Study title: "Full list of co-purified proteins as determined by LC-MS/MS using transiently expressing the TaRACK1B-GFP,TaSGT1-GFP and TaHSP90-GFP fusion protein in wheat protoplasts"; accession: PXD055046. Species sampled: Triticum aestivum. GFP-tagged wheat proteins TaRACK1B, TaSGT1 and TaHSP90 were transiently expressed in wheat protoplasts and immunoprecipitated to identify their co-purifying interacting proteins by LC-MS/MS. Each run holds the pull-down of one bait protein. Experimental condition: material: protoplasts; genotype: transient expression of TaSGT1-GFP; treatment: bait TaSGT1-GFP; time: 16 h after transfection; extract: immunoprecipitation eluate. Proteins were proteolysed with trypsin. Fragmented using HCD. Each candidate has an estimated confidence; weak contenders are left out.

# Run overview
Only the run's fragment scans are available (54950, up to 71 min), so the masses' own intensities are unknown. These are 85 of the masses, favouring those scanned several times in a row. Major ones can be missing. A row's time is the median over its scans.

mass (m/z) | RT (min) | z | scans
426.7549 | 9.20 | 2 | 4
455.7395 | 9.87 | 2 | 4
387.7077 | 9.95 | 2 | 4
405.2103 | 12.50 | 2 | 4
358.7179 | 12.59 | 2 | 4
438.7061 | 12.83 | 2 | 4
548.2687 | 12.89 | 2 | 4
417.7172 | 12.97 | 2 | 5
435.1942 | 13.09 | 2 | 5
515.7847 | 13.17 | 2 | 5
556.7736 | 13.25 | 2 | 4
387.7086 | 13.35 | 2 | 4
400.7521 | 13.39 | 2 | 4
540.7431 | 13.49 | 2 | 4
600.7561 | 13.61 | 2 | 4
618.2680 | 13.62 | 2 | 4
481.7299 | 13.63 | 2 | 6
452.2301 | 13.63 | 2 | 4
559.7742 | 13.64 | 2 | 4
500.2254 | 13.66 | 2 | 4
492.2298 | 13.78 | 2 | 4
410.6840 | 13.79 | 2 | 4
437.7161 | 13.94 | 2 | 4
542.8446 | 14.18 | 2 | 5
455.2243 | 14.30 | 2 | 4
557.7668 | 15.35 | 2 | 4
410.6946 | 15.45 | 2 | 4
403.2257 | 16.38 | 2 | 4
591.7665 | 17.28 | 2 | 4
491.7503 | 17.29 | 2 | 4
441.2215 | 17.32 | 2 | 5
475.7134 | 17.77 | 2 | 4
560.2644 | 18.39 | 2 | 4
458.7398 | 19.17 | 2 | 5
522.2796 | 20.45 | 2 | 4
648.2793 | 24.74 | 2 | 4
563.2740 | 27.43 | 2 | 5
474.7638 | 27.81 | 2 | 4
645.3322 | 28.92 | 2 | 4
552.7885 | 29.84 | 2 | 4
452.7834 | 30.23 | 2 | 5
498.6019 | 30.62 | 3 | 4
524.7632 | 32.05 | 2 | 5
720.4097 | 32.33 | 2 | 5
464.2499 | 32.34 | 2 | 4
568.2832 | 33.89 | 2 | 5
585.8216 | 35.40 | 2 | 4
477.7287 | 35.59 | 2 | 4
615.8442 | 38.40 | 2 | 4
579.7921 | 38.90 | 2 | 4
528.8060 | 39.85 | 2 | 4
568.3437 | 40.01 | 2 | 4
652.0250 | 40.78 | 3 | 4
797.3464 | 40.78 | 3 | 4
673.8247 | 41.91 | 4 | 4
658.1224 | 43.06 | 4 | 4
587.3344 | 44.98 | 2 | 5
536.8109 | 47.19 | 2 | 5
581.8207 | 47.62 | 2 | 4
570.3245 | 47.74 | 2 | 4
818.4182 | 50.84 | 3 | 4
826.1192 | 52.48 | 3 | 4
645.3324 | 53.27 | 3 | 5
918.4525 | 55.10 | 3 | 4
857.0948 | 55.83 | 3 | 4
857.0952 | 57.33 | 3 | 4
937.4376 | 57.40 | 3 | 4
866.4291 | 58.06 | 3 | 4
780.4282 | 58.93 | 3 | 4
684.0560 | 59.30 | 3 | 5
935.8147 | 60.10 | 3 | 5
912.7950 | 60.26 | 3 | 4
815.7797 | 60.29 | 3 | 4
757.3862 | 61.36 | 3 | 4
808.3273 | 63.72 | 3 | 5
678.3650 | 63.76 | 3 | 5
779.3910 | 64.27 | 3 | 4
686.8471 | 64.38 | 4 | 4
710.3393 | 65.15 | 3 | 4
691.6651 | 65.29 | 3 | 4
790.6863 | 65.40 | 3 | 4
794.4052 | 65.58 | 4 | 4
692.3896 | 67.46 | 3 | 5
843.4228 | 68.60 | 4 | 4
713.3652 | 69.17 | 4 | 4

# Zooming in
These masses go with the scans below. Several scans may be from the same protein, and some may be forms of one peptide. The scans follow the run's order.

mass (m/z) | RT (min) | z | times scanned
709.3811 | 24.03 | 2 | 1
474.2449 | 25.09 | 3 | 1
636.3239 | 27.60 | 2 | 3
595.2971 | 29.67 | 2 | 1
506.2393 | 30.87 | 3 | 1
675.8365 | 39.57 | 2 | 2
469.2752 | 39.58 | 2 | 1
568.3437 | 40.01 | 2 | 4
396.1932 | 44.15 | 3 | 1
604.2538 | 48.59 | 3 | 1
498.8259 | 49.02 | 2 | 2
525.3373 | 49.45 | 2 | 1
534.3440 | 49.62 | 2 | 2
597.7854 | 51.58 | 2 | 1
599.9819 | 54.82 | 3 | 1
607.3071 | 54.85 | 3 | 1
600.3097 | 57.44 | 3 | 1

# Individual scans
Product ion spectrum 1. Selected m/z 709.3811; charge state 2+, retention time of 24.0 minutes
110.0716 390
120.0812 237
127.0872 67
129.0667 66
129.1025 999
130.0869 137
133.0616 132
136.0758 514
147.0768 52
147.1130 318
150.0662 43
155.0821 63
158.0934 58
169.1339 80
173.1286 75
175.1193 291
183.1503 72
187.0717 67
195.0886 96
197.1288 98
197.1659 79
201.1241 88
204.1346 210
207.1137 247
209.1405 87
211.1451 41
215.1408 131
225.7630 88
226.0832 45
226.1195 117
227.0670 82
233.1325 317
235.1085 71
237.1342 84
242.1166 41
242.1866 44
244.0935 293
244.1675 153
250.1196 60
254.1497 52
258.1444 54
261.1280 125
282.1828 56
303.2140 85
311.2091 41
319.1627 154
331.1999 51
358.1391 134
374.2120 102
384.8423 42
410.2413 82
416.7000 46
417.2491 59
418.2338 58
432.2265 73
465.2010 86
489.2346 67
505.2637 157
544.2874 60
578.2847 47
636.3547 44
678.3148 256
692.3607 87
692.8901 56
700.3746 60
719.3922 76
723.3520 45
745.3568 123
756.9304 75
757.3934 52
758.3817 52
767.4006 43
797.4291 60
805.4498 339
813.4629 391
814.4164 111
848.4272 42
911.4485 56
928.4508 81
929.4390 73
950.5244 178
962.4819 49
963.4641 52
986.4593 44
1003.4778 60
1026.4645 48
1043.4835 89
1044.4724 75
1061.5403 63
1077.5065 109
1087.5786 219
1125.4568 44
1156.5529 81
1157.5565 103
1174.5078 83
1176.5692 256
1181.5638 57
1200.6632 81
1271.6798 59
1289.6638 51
Suggested sequence: KIVDNETISVDGK
Estimated probability: 0.90
Fragment assignments: 147.1130 y1, 204.1346 y2, 319.1627 y3, 418.2338 y4, 505.2637 y5, 719.3922 y7, 848.4272 y8, 962.4819 y9, 1077.5065 y10, 1176.5692 y11, 1289.6638 y12, 242.1866 b2, 129.1025 y1-H2O, 130.0869 y1-NH3, 700.3746 p-H2O^2

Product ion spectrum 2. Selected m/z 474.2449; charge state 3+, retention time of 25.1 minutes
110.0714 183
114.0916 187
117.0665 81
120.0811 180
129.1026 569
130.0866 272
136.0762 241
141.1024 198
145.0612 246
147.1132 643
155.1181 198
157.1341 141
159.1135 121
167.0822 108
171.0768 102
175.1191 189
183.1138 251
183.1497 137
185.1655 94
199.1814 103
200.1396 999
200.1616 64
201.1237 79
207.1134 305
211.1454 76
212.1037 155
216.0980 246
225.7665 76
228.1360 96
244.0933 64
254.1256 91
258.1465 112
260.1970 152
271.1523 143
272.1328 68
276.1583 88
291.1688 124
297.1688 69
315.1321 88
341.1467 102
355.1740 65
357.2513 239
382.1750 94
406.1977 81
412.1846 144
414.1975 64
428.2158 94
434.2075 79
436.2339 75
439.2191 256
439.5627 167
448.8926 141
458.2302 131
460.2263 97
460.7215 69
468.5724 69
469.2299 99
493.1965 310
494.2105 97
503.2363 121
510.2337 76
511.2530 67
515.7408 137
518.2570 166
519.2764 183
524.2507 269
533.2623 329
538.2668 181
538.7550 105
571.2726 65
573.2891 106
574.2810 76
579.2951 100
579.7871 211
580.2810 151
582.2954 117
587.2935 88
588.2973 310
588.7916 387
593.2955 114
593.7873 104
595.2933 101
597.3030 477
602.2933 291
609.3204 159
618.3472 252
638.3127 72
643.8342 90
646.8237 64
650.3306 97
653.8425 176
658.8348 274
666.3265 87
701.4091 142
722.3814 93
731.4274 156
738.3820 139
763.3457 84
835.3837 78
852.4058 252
Suggested sequence: NIQVVSNRDPLK + a calcium ion in place of two protons (+37.947 Da) (site open)
Estimated probability: 0.90
Fragment assignments: 147.1132 y1, 260.1970 y2, 357.2513 y3, 510.2337 y4, 666.3265 y5, 434.2075 y7^2, 533.2623 y9^2, 597.3030 y10^2, 653.8425 y11^2, 436.2339 y11^3, 228.1360 b2, 129.1026 y1-H2O, 130.0866 y1-NH3, 493.1965 y4-NH3, 763.3457 y6-NH3, 382.1750 y6-NH3^2, 588.2973 y10-H2O^2, 588.7916 y10-NH3^2, 738.3820 b7-NH3, 200.1396 a2, 468.5724 p-NH3^3

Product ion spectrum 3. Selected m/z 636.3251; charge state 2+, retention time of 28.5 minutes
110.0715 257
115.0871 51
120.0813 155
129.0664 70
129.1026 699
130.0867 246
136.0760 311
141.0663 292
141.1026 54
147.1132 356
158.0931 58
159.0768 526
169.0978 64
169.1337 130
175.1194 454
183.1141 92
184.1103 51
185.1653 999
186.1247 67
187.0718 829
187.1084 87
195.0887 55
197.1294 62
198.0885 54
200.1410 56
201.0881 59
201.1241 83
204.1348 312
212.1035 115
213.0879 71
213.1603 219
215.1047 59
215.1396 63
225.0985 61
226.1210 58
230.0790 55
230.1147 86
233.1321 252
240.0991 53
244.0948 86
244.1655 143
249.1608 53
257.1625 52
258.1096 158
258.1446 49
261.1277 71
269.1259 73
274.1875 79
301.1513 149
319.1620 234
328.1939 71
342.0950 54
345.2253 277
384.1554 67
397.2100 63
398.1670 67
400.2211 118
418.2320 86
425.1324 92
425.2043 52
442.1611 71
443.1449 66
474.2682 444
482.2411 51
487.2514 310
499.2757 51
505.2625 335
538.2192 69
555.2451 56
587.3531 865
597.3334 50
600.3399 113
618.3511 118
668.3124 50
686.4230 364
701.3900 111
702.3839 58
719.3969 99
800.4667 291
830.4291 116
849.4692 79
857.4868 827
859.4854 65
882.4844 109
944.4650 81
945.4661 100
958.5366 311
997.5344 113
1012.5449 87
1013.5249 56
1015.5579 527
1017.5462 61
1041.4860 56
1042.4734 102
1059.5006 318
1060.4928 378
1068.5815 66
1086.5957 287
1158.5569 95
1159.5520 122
Suggested sequence: IVDNE[-18.0106]TISVDGK
Estimated probability: 0.45
Also possible: IVDNET[-18.0106]ISVDGK [0.30]; IVDNETIS[-18.0106]VDGK [0.05]; anything else [0.20]
The site of the modification is ambiguous.
Fragment assignments for the first candidate: 147.1132 y1, 204.1348 y2, 319.1620 y3, 418.2320 y4, 505.2625 y5, 618.3511 y6, 719.3969 y7, 830.4291 y8, 944.4650 y9, 1059.5006 y10, 1158.5569 y11, 213.1603 b2, 129.1026 y1-H2O, 130.0867 y1-NH3, 186.1247 y2-H2O, 187.1084 y2-NH3, 301.1513 y3-H2O, 400.2211 y4-H2O, 487.2514 y5-H2O, 600.3399 y6-H2O, 701.3900 y7-H2O, 1041.4860 y10-H2O, 1042.4734 y10-NH3, 425.2043 b4-NH3, 185.1653 a2, 442.1611 int. DNE[-18.0106]T, 1159.5520 y11 13C

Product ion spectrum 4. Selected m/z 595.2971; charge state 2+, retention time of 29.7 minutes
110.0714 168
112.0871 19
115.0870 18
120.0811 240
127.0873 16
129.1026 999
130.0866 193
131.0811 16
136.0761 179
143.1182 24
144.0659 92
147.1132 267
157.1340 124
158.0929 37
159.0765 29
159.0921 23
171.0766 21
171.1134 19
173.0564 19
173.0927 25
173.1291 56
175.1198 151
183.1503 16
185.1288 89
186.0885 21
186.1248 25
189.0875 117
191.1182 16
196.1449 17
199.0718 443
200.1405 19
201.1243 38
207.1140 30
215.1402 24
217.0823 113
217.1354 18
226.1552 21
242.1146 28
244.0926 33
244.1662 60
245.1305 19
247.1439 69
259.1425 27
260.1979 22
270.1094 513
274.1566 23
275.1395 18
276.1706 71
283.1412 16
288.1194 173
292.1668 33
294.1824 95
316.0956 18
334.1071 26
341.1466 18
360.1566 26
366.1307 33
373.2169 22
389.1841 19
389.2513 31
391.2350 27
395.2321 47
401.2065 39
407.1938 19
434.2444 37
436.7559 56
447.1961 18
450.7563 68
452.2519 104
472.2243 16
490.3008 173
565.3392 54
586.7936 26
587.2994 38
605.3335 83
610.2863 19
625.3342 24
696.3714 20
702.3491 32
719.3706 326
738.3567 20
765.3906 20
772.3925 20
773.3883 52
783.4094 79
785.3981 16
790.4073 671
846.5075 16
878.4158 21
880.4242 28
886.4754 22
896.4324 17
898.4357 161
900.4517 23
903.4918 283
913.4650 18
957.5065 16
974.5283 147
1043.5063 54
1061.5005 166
Suggested sequence: KYDSMLGTFK
Estimated probability: 0.99
Fragment assignments: 147.1132 y1, 294.1824 y2, 395.2321 y3, 452.2519 y4, 565.3392 y5, 696.3714 y6, 783.4094 y7, 898.4357 y8, 1061.5005 y9, 292.1668 b2, 407.1938 b3, 738.3567 b6, 129.1026 y1-H2O, 130.0866 y1-NH3, 276.1706 y2-H2O, 434.2444 y4-H2O, 880.4242 y8-H2O, 274.1566 b2-H2O, 275.1395 b2-NH3, 389.1841 b3-H2O, 878.4158 b8-H2O, 586.7936 p-NH3^2, 316.0956 int. DSM-H2O, 334.1071 int. DSM, 366.1307 int. YDS, 447.1961 int. DSML, 120.0811 immonium F, 136.0761 immonium Y, 587.2994 p-NH3^2 13C

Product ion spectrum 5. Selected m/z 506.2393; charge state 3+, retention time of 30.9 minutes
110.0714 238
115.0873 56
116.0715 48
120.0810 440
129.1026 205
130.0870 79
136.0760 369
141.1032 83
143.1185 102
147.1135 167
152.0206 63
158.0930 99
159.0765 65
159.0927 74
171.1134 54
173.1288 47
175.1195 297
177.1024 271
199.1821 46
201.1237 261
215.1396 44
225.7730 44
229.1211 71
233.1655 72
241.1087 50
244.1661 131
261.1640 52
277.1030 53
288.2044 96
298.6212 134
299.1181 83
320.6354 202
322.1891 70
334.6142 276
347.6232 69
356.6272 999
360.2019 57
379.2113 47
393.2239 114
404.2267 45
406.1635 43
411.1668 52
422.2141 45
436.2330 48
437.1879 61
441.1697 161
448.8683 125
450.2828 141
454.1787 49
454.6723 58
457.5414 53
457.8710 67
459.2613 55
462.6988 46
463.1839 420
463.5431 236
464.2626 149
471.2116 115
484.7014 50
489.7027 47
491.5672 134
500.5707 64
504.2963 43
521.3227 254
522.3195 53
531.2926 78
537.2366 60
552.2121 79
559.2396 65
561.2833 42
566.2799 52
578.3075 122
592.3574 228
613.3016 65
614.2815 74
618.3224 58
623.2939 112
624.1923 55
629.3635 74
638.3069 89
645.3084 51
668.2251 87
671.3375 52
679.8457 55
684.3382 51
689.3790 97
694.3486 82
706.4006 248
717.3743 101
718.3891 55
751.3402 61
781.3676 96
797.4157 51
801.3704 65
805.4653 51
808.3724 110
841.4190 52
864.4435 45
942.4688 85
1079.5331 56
Suggested sequence: TGITADDVNAAFRK with a calcium ion in place of two protons (+37.947 Da) (unlocalised)
Estimated probability: 0.90
Fragment assignments: 147.1135 y1, 450.2828 y3, 521.3227 y4, 261.1640 y4^2, 592.3574 y5, 706.4006 y6, 805.4653 y7, 537.2366 y9^2, 159.0765 b2, 129.1026 y1-H2O, 130.0870 y1-NH3, 504.2963 y4-NH3, 689.3790 y6-NH3, 471.2116 y8-NH3^2, 614.2815 y11-H2O^2, 244.1661 a3, 500.5707 p-NH3^3, 120.0810 immonium F

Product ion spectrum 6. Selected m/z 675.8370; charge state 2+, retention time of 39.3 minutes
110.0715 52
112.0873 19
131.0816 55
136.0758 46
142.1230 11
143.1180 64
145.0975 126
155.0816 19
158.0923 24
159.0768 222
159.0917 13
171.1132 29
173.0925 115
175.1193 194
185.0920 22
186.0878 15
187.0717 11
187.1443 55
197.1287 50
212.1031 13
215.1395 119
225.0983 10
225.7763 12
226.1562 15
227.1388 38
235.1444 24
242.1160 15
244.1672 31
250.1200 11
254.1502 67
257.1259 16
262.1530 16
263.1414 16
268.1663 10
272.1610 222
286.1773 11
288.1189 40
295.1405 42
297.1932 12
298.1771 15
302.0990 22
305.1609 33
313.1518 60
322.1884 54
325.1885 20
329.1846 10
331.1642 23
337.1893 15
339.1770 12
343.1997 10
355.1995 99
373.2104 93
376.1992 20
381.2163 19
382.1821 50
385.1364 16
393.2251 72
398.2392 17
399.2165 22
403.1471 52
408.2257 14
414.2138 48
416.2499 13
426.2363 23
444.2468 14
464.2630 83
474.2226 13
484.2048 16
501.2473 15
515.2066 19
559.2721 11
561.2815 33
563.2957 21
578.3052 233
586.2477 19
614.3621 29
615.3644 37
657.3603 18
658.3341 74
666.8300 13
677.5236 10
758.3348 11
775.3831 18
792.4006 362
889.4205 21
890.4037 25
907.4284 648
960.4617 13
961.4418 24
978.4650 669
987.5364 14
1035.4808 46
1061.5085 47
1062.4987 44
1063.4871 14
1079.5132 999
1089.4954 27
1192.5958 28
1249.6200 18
Suggested sequence: TGITADDVNAAFR
Estimated probability: 0.99
Fragment assignments: 175.1193 y1, 322.1884 y2, 393.2251 y3, 464.2630 y4, 578.3052 y5, 792.4006 y7, 907.4284 y8, 978.4650 y9, 1079.5132 y10, 1192.5958 y11, 1249.6200 y12, 159.0768 b2, 272.1610 b3, 373.2104 b4, 444.2468 b5, 559.2721 b6, 158.0923 y1-NH3, 305.1609 y2-NH3, 376.1992 y3-NH3, 561.2815 y5-NH3, 889.4205 y8-H2O, 890.4037 y8-NH3, 960.4617 y9-H2O, 961.4418 y9-NH3, 1061.5085 y10-H2O, 254.1502 b3-H2O, 355.1995 b4-H2O, 426.2363 b5-H2O, 131.0816 a2, 244.1672 a3, 416.2499 a5, 666.8300 p-H2O^2, 143.1180 int. GI-CO, 145.0975 int. TA-CO, 155.0816 int. TA-H2O, 171.1132 int. GI, 173.0925 int. TA, 186.0878 int. NA, 187.0717 int. AD, 187.1443 int. IT-CO, 197.1287 int. IT-H2O, 215.1395 int. IT, 257.1259 int. NAA, 268.1663 int. ITA-H2O, 286.1773 int. ITA, 288.1189 int. TAD, 302.0990 int. ADD, 343.1997 int. GITA, 403.1471 int. TADD, 112.0873 immonium R-NH3

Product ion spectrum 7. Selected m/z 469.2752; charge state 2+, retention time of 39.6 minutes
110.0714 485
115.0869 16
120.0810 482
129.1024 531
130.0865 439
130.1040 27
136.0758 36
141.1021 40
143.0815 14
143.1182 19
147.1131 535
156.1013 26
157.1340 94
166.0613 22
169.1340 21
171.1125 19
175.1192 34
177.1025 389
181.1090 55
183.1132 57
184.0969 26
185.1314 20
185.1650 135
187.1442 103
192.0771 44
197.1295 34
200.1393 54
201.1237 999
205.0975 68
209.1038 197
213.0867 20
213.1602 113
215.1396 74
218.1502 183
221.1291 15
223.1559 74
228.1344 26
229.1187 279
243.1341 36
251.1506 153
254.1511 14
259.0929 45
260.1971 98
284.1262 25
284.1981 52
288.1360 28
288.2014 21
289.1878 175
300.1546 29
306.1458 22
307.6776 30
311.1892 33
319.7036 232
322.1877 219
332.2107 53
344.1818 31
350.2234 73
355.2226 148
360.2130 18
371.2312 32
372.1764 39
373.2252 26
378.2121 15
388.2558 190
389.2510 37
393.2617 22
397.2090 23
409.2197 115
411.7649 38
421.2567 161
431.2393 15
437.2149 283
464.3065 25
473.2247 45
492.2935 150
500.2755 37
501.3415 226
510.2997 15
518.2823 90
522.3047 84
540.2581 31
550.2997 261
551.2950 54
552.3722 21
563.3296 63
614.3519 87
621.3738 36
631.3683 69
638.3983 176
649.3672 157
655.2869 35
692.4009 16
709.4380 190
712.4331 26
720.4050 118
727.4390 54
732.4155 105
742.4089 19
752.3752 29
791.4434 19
Suggested sequence: DLAHLVAAK
Estimated probability: 0.99
Fragment assignments: 147.1131 y1, 218.1502 y2, 289.1878 y3, 388.2558 y4, 501.3415 y5, 638.3983 y6, 319.7036 y6^2, 709.4380 y7, 355.2226 y7^2, 411.7649 y8^2, 229.1187 b2, 300.1546 b3, 437.2149 b4, 550.2997 b5, 649.3672 b6, 720.4050 b7, 791.4434 b8, 129.1024 y1-H2O, 130.0865 y1-NH3, 200.1393 y2-H2O, 371.2312 y4-NH3, 621.3738 y6-NH3, 311.1892 y6-NH3^2, 201.1237 a2, 409.2197 a4, 522.3047 a5, 115.0869 int. AA-CO, 143.0815 int. AA, 143.1182 int. VA-CO, 171.1125 int. VA, 181.1090 int. AH-CO, 185.1650 int. LV-CO, 209.1038 int. AH, 213.1602 int. LV, 223.1559 int. HL-CO, 251.1506 int. HL, 284.1981 int. LVA, 322.1877 int. LAH, 421.2567 int. AHLV, 110.0714 immonium H, 130.1040 y1-H2O 13C

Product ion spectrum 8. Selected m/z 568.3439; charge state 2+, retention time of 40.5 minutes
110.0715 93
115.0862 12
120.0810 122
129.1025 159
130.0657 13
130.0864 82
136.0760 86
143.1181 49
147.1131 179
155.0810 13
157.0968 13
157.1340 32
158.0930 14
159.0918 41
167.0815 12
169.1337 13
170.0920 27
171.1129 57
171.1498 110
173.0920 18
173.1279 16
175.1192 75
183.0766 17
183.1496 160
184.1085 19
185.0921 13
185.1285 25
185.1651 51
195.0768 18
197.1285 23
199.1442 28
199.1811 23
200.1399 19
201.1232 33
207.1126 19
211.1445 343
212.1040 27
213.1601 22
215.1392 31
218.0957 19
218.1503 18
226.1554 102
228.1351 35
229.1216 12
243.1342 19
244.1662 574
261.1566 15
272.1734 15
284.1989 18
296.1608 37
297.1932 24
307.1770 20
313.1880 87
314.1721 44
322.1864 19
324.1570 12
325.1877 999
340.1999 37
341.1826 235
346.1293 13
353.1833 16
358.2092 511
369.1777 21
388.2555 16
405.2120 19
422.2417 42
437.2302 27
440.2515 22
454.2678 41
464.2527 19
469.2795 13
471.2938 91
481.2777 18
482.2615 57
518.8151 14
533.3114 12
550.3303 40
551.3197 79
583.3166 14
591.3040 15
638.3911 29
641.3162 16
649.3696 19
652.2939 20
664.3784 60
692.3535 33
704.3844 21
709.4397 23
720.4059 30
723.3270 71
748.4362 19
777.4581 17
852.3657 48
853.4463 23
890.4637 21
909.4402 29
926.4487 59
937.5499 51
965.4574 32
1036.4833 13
Against scan 7, the neutral mass is about 198.14 Da heavier. Shared peaks include that scan's y1, y2, y4 and y7. Shifted by that mass: that scan's b5 to 748.4362 (b7 here).
Suggested sequence: VVDLAHLVAAK
Estimated probability: 0.90
Fragment assignments: 147.1131 y1, 218.1503 y2, 388.2555 y4, 709.4397 y7, 937.5499 y9, 469.2795 y9^2, 518.8151 y10^2, 199.1442 b2, 314.1721 b3, 748.4362 b7, 129.1025 y1-H2O, 130.0864 y1-NH3, 200.1399 y2-H2O, 201.1232 y2-NH3, 296.1608 b3-H2O, 171.1498 a2, 110.0715 immonium H

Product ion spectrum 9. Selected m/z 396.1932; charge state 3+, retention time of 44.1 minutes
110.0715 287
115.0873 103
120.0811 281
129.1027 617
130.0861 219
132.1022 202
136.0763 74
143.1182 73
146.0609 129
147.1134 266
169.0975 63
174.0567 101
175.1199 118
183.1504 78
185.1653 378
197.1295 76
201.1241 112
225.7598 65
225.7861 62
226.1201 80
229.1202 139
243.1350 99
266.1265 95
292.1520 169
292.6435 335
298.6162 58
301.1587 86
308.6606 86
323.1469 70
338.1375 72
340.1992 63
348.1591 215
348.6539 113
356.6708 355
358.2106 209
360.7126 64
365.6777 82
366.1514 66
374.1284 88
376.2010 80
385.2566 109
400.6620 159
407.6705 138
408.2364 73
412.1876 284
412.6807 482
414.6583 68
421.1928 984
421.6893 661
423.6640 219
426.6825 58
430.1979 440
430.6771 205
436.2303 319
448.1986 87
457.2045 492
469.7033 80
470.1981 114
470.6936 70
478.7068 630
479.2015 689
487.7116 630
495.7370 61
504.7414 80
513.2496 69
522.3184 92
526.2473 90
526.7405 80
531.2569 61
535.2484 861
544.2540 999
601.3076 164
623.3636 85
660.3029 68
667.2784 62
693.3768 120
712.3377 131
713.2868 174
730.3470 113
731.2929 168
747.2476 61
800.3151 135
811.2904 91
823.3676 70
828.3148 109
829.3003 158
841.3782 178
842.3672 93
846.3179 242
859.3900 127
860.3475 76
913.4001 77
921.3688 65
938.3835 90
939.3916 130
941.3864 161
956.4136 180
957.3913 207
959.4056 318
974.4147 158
Suggested sequence: unassigned

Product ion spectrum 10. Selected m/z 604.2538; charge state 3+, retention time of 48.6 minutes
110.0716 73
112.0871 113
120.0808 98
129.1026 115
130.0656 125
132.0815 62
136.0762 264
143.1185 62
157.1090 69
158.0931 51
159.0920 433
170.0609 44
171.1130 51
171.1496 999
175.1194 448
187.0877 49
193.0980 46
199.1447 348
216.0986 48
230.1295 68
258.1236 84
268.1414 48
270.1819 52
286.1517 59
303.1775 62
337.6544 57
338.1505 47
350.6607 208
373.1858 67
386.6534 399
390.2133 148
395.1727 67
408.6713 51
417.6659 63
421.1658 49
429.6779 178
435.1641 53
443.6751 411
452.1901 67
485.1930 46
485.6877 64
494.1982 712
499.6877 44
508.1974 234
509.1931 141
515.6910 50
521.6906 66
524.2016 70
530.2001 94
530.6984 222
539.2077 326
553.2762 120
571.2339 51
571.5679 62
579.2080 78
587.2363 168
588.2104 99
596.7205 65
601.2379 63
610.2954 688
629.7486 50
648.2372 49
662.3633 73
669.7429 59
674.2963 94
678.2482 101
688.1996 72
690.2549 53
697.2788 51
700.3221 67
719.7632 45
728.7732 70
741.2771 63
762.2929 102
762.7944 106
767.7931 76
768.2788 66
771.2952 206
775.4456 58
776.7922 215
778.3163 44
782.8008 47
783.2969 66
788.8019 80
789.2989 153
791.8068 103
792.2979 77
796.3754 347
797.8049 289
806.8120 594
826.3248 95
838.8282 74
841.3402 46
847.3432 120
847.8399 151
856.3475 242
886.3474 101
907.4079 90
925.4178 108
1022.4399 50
Suggested sequence: VVAWYDNEWGYSQR with a calcium ion in place of two protons (+37.947 Da); the site is not settled
Estimated probability: 0.90
Fragment assignments: 175.1194 y1, 303.1775 y2, 390.2133 y3, 553.2762 y4, 610.2954 y5, 796.3754 y6, 925.4178 y7, 596.7205 y9^2, 678.2482 y10^2, 771.2952 y11^2, 806.8120 y12^2, 856.3475 y13^2, 571.2339 y13^3, 199.1447 b2, 270.1819 b3, 886.3474 b7, 157.1090 y1-H2O, 158.0931 y1-NH3, 286.1517 y2-NH3, 373.1858 y3-NH3, 907.4079 y7-H2O, 1022.4399 y8-NH3, 588.2104 y9-NH3^2, 669.7429 y10-NH3^2, 762.2929 y11-H2O^2, 797.8049 y12-H2O^2, 847.3432 y13-H2O^2, 847.8399 y13-NH3^2, 171.1496 a2, 143.1185 int. VA-CO, 171.1130 int. VA, 216.0986 int. SQ, 230.1295 int. AW-CO, 258.1236 int. AW, 112.0871 immonium R-NH3, 136.0762 immonium Y, 159.0920 immonium W, 571.5679 y13^3 13C, 762.7944 y11-H2O^2 13C

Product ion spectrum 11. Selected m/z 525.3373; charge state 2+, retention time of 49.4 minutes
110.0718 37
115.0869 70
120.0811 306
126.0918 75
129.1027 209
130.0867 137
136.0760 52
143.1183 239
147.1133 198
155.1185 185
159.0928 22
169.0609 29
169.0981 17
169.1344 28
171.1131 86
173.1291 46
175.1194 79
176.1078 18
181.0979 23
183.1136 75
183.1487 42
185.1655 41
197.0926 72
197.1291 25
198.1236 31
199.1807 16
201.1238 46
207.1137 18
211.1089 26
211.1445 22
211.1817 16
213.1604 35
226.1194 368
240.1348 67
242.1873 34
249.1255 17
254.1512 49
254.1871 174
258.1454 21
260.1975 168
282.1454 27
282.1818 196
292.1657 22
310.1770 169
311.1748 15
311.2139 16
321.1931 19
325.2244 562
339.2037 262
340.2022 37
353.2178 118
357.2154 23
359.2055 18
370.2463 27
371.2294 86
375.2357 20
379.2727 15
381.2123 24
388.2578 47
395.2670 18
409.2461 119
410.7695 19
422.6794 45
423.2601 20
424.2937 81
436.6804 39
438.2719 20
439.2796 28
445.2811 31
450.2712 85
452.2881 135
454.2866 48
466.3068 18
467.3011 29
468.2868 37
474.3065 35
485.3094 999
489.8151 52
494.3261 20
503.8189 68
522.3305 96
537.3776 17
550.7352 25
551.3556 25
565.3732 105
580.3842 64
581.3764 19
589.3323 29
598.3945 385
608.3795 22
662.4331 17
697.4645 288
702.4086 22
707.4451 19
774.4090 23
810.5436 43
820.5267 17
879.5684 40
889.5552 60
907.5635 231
Suggested sequence: AVS[-18.0106]LVLPQLK
Estimated probability: 0.90
Fragment assignments: 147.1133 y1, 260.1975 y2, 388.2578 y3, 485.3094 y4, 598.3945 y5, 697.4645 y6, 810.5436 y7, 879.5684 y8, 171.1131 b2, 240.1348 b3, 353.2178 b4, 452.2881 b5, 565.3732 b6, 129.1027 y1-H2O, 130.0867 y1-NH3, 242.1873 y2-H2O, 370.2463 y3-H2O, 371.2294 y3-NH3, 467.3011 y4-H2O, 468.2868 y4-NH3, 143.1183 a2, 325.2244 a4, 424.2937 a5, 537.3776 a6, 282.1818 int. VS[-18.0106]L, 339.2037 int. LPQ, 395.2670 int. S[-18.0106]LVL, 438.2719 int. VLPQ

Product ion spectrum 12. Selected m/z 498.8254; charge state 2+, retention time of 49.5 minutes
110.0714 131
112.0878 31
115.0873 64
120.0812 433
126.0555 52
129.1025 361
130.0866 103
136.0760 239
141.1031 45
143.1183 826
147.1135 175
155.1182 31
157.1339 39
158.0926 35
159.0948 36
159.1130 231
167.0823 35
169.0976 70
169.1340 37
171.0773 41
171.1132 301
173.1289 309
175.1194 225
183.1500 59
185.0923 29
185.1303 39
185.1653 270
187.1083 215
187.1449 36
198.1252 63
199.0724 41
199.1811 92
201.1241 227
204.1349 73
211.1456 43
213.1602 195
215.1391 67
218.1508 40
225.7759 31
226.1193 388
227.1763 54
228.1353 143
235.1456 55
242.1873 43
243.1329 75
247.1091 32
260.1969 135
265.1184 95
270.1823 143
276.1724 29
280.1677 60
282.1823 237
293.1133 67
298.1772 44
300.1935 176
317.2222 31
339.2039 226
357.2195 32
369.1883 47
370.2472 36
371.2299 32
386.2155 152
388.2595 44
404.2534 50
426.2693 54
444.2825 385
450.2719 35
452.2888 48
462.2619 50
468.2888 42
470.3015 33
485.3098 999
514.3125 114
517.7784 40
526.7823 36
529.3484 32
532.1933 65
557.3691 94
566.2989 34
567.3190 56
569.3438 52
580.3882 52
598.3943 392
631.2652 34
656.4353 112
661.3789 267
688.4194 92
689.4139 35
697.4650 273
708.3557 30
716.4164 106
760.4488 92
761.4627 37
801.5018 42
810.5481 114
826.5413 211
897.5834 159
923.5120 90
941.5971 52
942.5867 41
Against scan 11, this peptide measures about 53.02 Da lighter. Shared peaks include that scan's y1, y2, y3, y4, y5, y6 and y7. Moved by the same mass: that scan's b3 to 187.1083 (b2 here), b4 to 300.1935 (b3 here).
Suggested sequence: VSLVLPQLK
Estimated probability: 0.99
Fragment assignments: 147.1135 y1, 260.1969 y2, 388.2595 y3, 485.3098 y4, 598.3943 y5, 697.4650 y6, 810.5481 y7, 897.5834 y8, 187.1083 b2, 300.1935 b3, 129.1025 y1-H2O, 130.0866 y1-NH3, 242.1873 y2-H2O, 370.2472 y3-H2O, 371.2299 y3-NH3, 468.2888 y4-NH3, 169.0976 b2-H2O, 282.1823 b3-H2O, 159.1130 a2, 339.2039 int. LPQ, 452.2888 int. LPQL

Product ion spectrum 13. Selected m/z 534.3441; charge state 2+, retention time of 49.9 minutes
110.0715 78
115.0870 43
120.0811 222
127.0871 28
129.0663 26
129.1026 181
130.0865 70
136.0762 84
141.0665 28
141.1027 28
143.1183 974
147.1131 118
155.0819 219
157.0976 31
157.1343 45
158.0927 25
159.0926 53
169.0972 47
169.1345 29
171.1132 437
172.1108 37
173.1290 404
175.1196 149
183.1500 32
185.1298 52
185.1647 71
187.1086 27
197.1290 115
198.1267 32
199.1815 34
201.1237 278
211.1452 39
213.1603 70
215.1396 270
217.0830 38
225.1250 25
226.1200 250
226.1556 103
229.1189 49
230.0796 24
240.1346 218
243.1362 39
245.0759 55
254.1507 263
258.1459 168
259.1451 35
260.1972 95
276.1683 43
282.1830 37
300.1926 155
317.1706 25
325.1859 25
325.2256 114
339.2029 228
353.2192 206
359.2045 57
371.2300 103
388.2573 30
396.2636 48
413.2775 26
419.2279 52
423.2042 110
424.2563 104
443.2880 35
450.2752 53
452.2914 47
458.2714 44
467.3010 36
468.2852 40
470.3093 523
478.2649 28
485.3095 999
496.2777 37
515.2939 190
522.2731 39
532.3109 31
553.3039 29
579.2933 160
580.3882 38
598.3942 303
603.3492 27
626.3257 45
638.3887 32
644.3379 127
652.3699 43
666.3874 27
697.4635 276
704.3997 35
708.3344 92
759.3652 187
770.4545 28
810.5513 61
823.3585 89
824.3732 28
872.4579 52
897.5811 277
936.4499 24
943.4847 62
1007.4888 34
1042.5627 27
Against scan 11, this peptide measures about 18.01 Da heavier. The peaks in common include that scan's b2, y1, y2, y3, y4, y5, y6 and y7. Moved by the same mass: that scan's b3 to 258.1459, b4 to 371.2300, y8 to 897.5811.
Suggested sequence: AVSLVLPQLK
Estimated probability: 0.99
Fragment assignments: 147.1131 y1, 260.1972 y2, 388.2573 y3, 485.3095 y4, 598.3942 y5, 697.4635 y6, 810.5513 y7, 897.5811 y8, 171.1132 b2, 258.1459 b3, 371.2300 b4, 129.1026 y1-H2O, 130.0865 y1-NH3, 467.3010 y4-H2O, 468.2852 y4-NH3, 240.1346 b3-H2O, 353.2192 b4-H2O, 452.2914 b5-H2O, 143.1183 a2, 282.1830 int. VSL-H2O, 300.1926 int. VSL, 339.2029 int. LPQ, 413.2775 int. SLVL
Likely co-fragmented peptide: ELPGVVALDEGVM[+15.9949]TR/3 at m/z 534.61, with 175.1196 y1, 243.1362 b2, 276.1683 y2, 423.2042 y3, 496.2777 b5, 522.2731 y4, 579.2933 y5, 666.3874 b7, 708.3344 y6, 823.3585 y7, 936.4499 y8, 1007.4888 y9

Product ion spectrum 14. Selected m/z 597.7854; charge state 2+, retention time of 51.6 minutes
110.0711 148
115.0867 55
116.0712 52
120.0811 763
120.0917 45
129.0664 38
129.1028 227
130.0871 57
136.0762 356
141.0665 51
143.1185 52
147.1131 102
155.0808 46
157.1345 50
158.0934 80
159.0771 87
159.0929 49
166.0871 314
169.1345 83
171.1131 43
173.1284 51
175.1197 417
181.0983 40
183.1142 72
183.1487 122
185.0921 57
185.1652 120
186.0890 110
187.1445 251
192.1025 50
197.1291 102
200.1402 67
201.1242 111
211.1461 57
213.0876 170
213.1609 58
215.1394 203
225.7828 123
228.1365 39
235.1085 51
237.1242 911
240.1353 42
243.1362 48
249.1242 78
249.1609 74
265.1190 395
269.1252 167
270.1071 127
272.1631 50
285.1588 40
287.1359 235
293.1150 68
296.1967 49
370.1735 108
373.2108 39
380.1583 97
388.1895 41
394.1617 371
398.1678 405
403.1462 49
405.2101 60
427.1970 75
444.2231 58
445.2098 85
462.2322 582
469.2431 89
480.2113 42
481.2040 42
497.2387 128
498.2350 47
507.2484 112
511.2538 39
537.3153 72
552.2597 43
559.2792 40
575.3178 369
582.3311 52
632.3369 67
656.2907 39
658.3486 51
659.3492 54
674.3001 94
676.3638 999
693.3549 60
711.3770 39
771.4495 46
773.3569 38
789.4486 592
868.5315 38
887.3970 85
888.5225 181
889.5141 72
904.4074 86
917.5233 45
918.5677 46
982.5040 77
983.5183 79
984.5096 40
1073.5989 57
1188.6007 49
Against scan 6, this peptide measures about 156.10 Da lighter. The peaks in common include scan 6's b2, b3, b4 and b6. Moved by the same mass: scan 6's y2 to 166.0871 (y1 here), y3 to 237.1242 (y2 here).
Suggested sequence: TGITADDVNAAF
Estimated probability: 0.99
Fragment assignments: 166.0871 y1, 237.1242 y2, 159.0771 b2, 272.1631 b3, 373.2108 b4, 559.2792 b6, 674.3001 b7, 773.3569 b8, 141.0665 b2-H2O, 656.2907 b7-H2O, 120.0811 immonium F

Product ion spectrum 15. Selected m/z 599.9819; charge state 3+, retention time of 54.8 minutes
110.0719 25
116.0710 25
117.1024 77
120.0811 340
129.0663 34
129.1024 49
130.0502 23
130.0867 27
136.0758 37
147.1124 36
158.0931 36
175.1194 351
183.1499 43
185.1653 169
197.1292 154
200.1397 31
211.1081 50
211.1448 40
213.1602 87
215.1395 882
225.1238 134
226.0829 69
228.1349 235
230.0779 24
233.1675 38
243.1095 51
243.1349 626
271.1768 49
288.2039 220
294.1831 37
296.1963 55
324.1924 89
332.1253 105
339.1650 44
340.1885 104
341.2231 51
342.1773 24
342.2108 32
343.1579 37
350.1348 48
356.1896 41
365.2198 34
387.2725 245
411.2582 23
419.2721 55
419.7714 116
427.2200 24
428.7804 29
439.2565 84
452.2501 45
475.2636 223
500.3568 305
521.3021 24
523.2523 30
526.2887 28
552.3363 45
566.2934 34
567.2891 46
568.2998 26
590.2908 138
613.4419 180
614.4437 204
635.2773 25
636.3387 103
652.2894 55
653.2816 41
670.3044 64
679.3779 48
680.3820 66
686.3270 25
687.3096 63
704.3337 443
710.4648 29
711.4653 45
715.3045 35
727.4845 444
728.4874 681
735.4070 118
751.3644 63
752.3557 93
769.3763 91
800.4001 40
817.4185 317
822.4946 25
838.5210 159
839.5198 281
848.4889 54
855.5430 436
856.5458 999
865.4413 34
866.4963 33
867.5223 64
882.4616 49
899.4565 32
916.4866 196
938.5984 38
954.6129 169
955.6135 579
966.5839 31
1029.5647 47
Suggested sequence: ENSPLEVIVINDSGGVR
Estimated probability: 0.99
Fragment assignments: 175.1194 y1, 475.2636 y5, 590.2908 y6, 704.3337 y7, 817.4185 y8, 916.4866 y9, 1029.5647 y10, 670.3044 b6, 769.3763 b7, 882.4616 b8, 158.0931 y1-NH3, 686.3270 y7-H2O, 687.3096 y7-NH3, 899.4565 y9-NH3, 226.0829 b2-H2O, 523.2523 b5-H2O, 652.2894 b6-H2O, 653.2816 b6-NH3, 751.3644 b7-H2O
Likely co-fragmented peptide: ELVQNLLVLR/2 at m/z 598.87, with 243.1349 b2, 288.2039 y2, 387.2725 y3, 500.3568 y4, 613.4419 y5, 727.4845 y6, 855.5430 y7, 954.6129 y8

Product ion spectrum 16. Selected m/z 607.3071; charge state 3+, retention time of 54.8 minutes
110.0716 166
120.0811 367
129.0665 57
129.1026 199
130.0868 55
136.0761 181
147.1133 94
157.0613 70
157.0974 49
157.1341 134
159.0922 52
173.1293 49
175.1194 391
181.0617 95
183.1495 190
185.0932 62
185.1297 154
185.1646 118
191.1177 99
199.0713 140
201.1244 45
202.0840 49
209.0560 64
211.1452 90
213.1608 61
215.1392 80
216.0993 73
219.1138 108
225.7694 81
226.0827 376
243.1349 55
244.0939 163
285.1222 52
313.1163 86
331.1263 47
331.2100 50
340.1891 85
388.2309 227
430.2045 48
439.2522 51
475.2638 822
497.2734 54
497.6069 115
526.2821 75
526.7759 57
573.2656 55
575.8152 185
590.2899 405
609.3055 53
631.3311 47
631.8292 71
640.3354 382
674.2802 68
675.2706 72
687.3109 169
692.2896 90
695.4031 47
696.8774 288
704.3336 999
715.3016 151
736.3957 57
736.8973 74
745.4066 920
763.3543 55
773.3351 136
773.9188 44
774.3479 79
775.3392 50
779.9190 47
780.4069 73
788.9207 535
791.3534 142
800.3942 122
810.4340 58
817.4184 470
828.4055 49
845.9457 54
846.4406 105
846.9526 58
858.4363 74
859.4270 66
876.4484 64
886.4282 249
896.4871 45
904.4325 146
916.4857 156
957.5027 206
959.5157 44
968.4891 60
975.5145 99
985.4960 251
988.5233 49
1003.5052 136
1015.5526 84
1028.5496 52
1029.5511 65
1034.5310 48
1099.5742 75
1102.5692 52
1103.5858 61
Compared with scan 15, the neutral mass is about 21.98 Da heavier. Shared peaks include that scan's y1, y5, y6, y7, y8 and y9. Shifted by that mass: scan 15's b6 to 692.2896, b7 to 791.3534, b8 to 904.4325.
Suggested sequence: ENSPLEVIVINDSGGVR + a sodium ion in place of a proton (+21.982 Da) (site open)
Estimated probability: 0.90
Fragment assignments: 175.1194 y1, 331.2100 y3, 388.2309 y4, 475.2638 y5, 590.2899 y6, 704.3336 y7, 817.4184 y8, 916.4857 y9, 640.3354 y12^2, 696.8774 y13^2, 745.4066 y14^2, 497.2734 y14^3, 788.9207 y15^2, 526.2821 y15^3, 845.9457 y16^2, 244.0939 b2, 331.1263 b3, 692.2896 b6, 791.3534 b7, 904.4325 b8, 1003.5052 b9, 573.2656 y6-NH3, 687.3109 y7-NH3, 800.3942 y8-NH3, 631.3311 y12-H2O^2, 736.3957 y14-H2O^2, 736.8973 y14-NH3^2, 779.9190 y15-H2O^2, 780.4069 y15-NH3^2, 226.0827 b2-H2O, 313.1163 b3-H2O, 674.2802 b6-H2O, 886.4282 b8-H2O, 985.4960 b9-H2O, 1099.5742 b10-NH3, 216.0993 a2, 876.4484 a8, 975.5145 a9, 129.1026 int. GV-CO, 157.0974 int. GV, 183.1495 int. PL-CO, 185.0932 int. SP, 185.1646 int. VI-CO, 202.0840 int. NS, 211.1452 int. PL, 213.1608 int. VI, 631.8292 y12-H2O^2 13C, 846.4406 y16^2 13C

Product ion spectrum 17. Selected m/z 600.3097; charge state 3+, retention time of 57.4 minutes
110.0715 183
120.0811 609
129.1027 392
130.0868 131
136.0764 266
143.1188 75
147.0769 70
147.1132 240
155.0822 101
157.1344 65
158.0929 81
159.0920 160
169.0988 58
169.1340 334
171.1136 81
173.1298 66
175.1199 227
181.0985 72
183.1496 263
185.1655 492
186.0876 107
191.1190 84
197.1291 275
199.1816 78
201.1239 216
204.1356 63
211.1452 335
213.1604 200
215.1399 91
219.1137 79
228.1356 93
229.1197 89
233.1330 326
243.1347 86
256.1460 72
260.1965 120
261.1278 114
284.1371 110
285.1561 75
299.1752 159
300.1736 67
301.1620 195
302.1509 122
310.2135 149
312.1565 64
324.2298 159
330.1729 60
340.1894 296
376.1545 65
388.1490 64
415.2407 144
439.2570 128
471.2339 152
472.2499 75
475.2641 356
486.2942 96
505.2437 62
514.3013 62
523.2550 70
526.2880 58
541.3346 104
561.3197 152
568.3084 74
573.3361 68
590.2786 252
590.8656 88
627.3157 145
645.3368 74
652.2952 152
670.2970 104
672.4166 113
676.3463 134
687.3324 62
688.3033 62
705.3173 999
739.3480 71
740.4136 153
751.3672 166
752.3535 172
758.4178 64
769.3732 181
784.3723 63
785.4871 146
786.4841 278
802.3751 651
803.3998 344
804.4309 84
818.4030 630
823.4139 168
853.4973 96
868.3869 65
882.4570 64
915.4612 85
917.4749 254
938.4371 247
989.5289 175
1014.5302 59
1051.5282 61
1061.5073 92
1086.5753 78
Relative to scan 15, this peptide measures about 0.98 Da heavier. The peaks in common include scan 15's b6, b7, b8, y1 and y5. Moved by the same mass: scan 15's y7 to 705.3173, y8 to 818.4030, y9 to 917.4749.
Suggested sequence: ENSPLEVIVIN[+0.9840]DSGGVR
Estimated probability: 0.95
Fragment assignments: 175.1199 y1, 475.2641 y5, 705.3173 y7, 818.4030 y8, 917.4749 y9, 670.2970 b6, 769.3732 b7, 882.4570 b8, 158.0929 y1-NH3, 523.2550 b5-H2O, 652.2952 b6-H2O, 751.3672 b7-H2O, 752.3535 b7-NH3, 340.1894 int. PLE, 439.2570 int. PLEV

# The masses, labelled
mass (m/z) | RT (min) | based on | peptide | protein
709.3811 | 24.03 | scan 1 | KIVDNETISVDGK | Glyceraldehyde-3-phosphate dehydrogenase (A0A3B6JMT4)
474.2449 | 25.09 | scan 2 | NIQVVSNRDPLK with a calcium ion in place of two protons (+37.947 Da) (unlocalised) | Glyceraldehyde-3-phosphate dehydrogenase (A0A3B6JMT4)
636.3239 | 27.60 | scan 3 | IVDNE[-18.0106]TISVDGK (site uncertain) | Glyceraldehyde-3-phosphate dehydrogenase (A0A3B6JMT4)
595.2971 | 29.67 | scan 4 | KYDSMLGTFK | Glyceraldehyde-3-phosphate dehydrogenase (A0A3B6JMT4)
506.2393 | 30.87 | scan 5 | TGITADDVNAAFRK with a calcium ion in place of two protons (+37.947 Da) (unlocalised) | Glyceraldehyde-3-phosphate dehydrogenase (A0A3B6JMT4)
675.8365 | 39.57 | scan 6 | TGITADDVNAAFR | Glyceraldehyde-3-phosphate dehydrogenase (A0A3B6JMT4)
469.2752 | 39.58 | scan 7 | DLAHLVAAK | Glyceraldehyde-3-phosphate dehydrogenase (A0A3B6JMT4)
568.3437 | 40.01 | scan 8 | VVDLAHLVAAK | Glyceraldehyde-3-phosphate dehydrogenase (A0A3B6JMT4)
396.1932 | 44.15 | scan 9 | unassigned | -
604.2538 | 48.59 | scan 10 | VVAWYDNEWGYSQR and a calcium ion in place of two protons (+37.947 Da), position not fixed by the fragments | Glyceraldehyde-3-phosphate dehydrogenase (A0A3B6JMT4)
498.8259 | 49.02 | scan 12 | VSLVLPQLK | Glyceraldehyde-3-phosphate dehydrogenase (A0A3B6JMT4)
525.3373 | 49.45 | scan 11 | AVS[-18.0106]LVLPQLK | Glyceraldehyde-3-phosphate dehydrogenase (A0A3B6JMT4)
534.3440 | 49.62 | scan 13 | AVSLVLPQLK | Glyceraldehyde-3-phosphate dehydrogenase (A0A3B6JMT4)
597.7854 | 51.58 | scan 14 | TGITADDVNAAF | Glyceraldehyde-3-phosphate dehydrogenase (A0A3B6JMT4)
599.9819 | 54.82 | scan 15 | ENSPLEVIVINDSGGVR | Glyceraldehyde-3-phosphate dehydrogenase (A0A3B6JMT4)
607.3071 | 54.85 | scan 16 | ENSPLEVIVINDSGGVR with a sodium ion in place of a proton (+21.982 Da); the site is not settled | Glyceraldehyde-3-phosphate dehydrogenase (A0A3B6JMT4)
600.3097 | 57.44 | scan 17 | ENSPLEVIVIN[+0.9840]DSGGVR | Glyceraldehyde-3-phosphate dehydrogenase (A0A3B6JMT4)

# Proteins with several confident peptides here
- Scans 1, 2, 3, 4, 5, 6, 7, 8, 10, 11, 12, 13, 14, 15, 16 and 17: 13 peptides of Glyceraldehyde-3-phosphate dehydrogenase (LOC123098850, A0A3B6JMT4). These scans cover residues 100-116, 123-132, 136-160, 294-303, 330-343 and 389-413 of its 444 residues.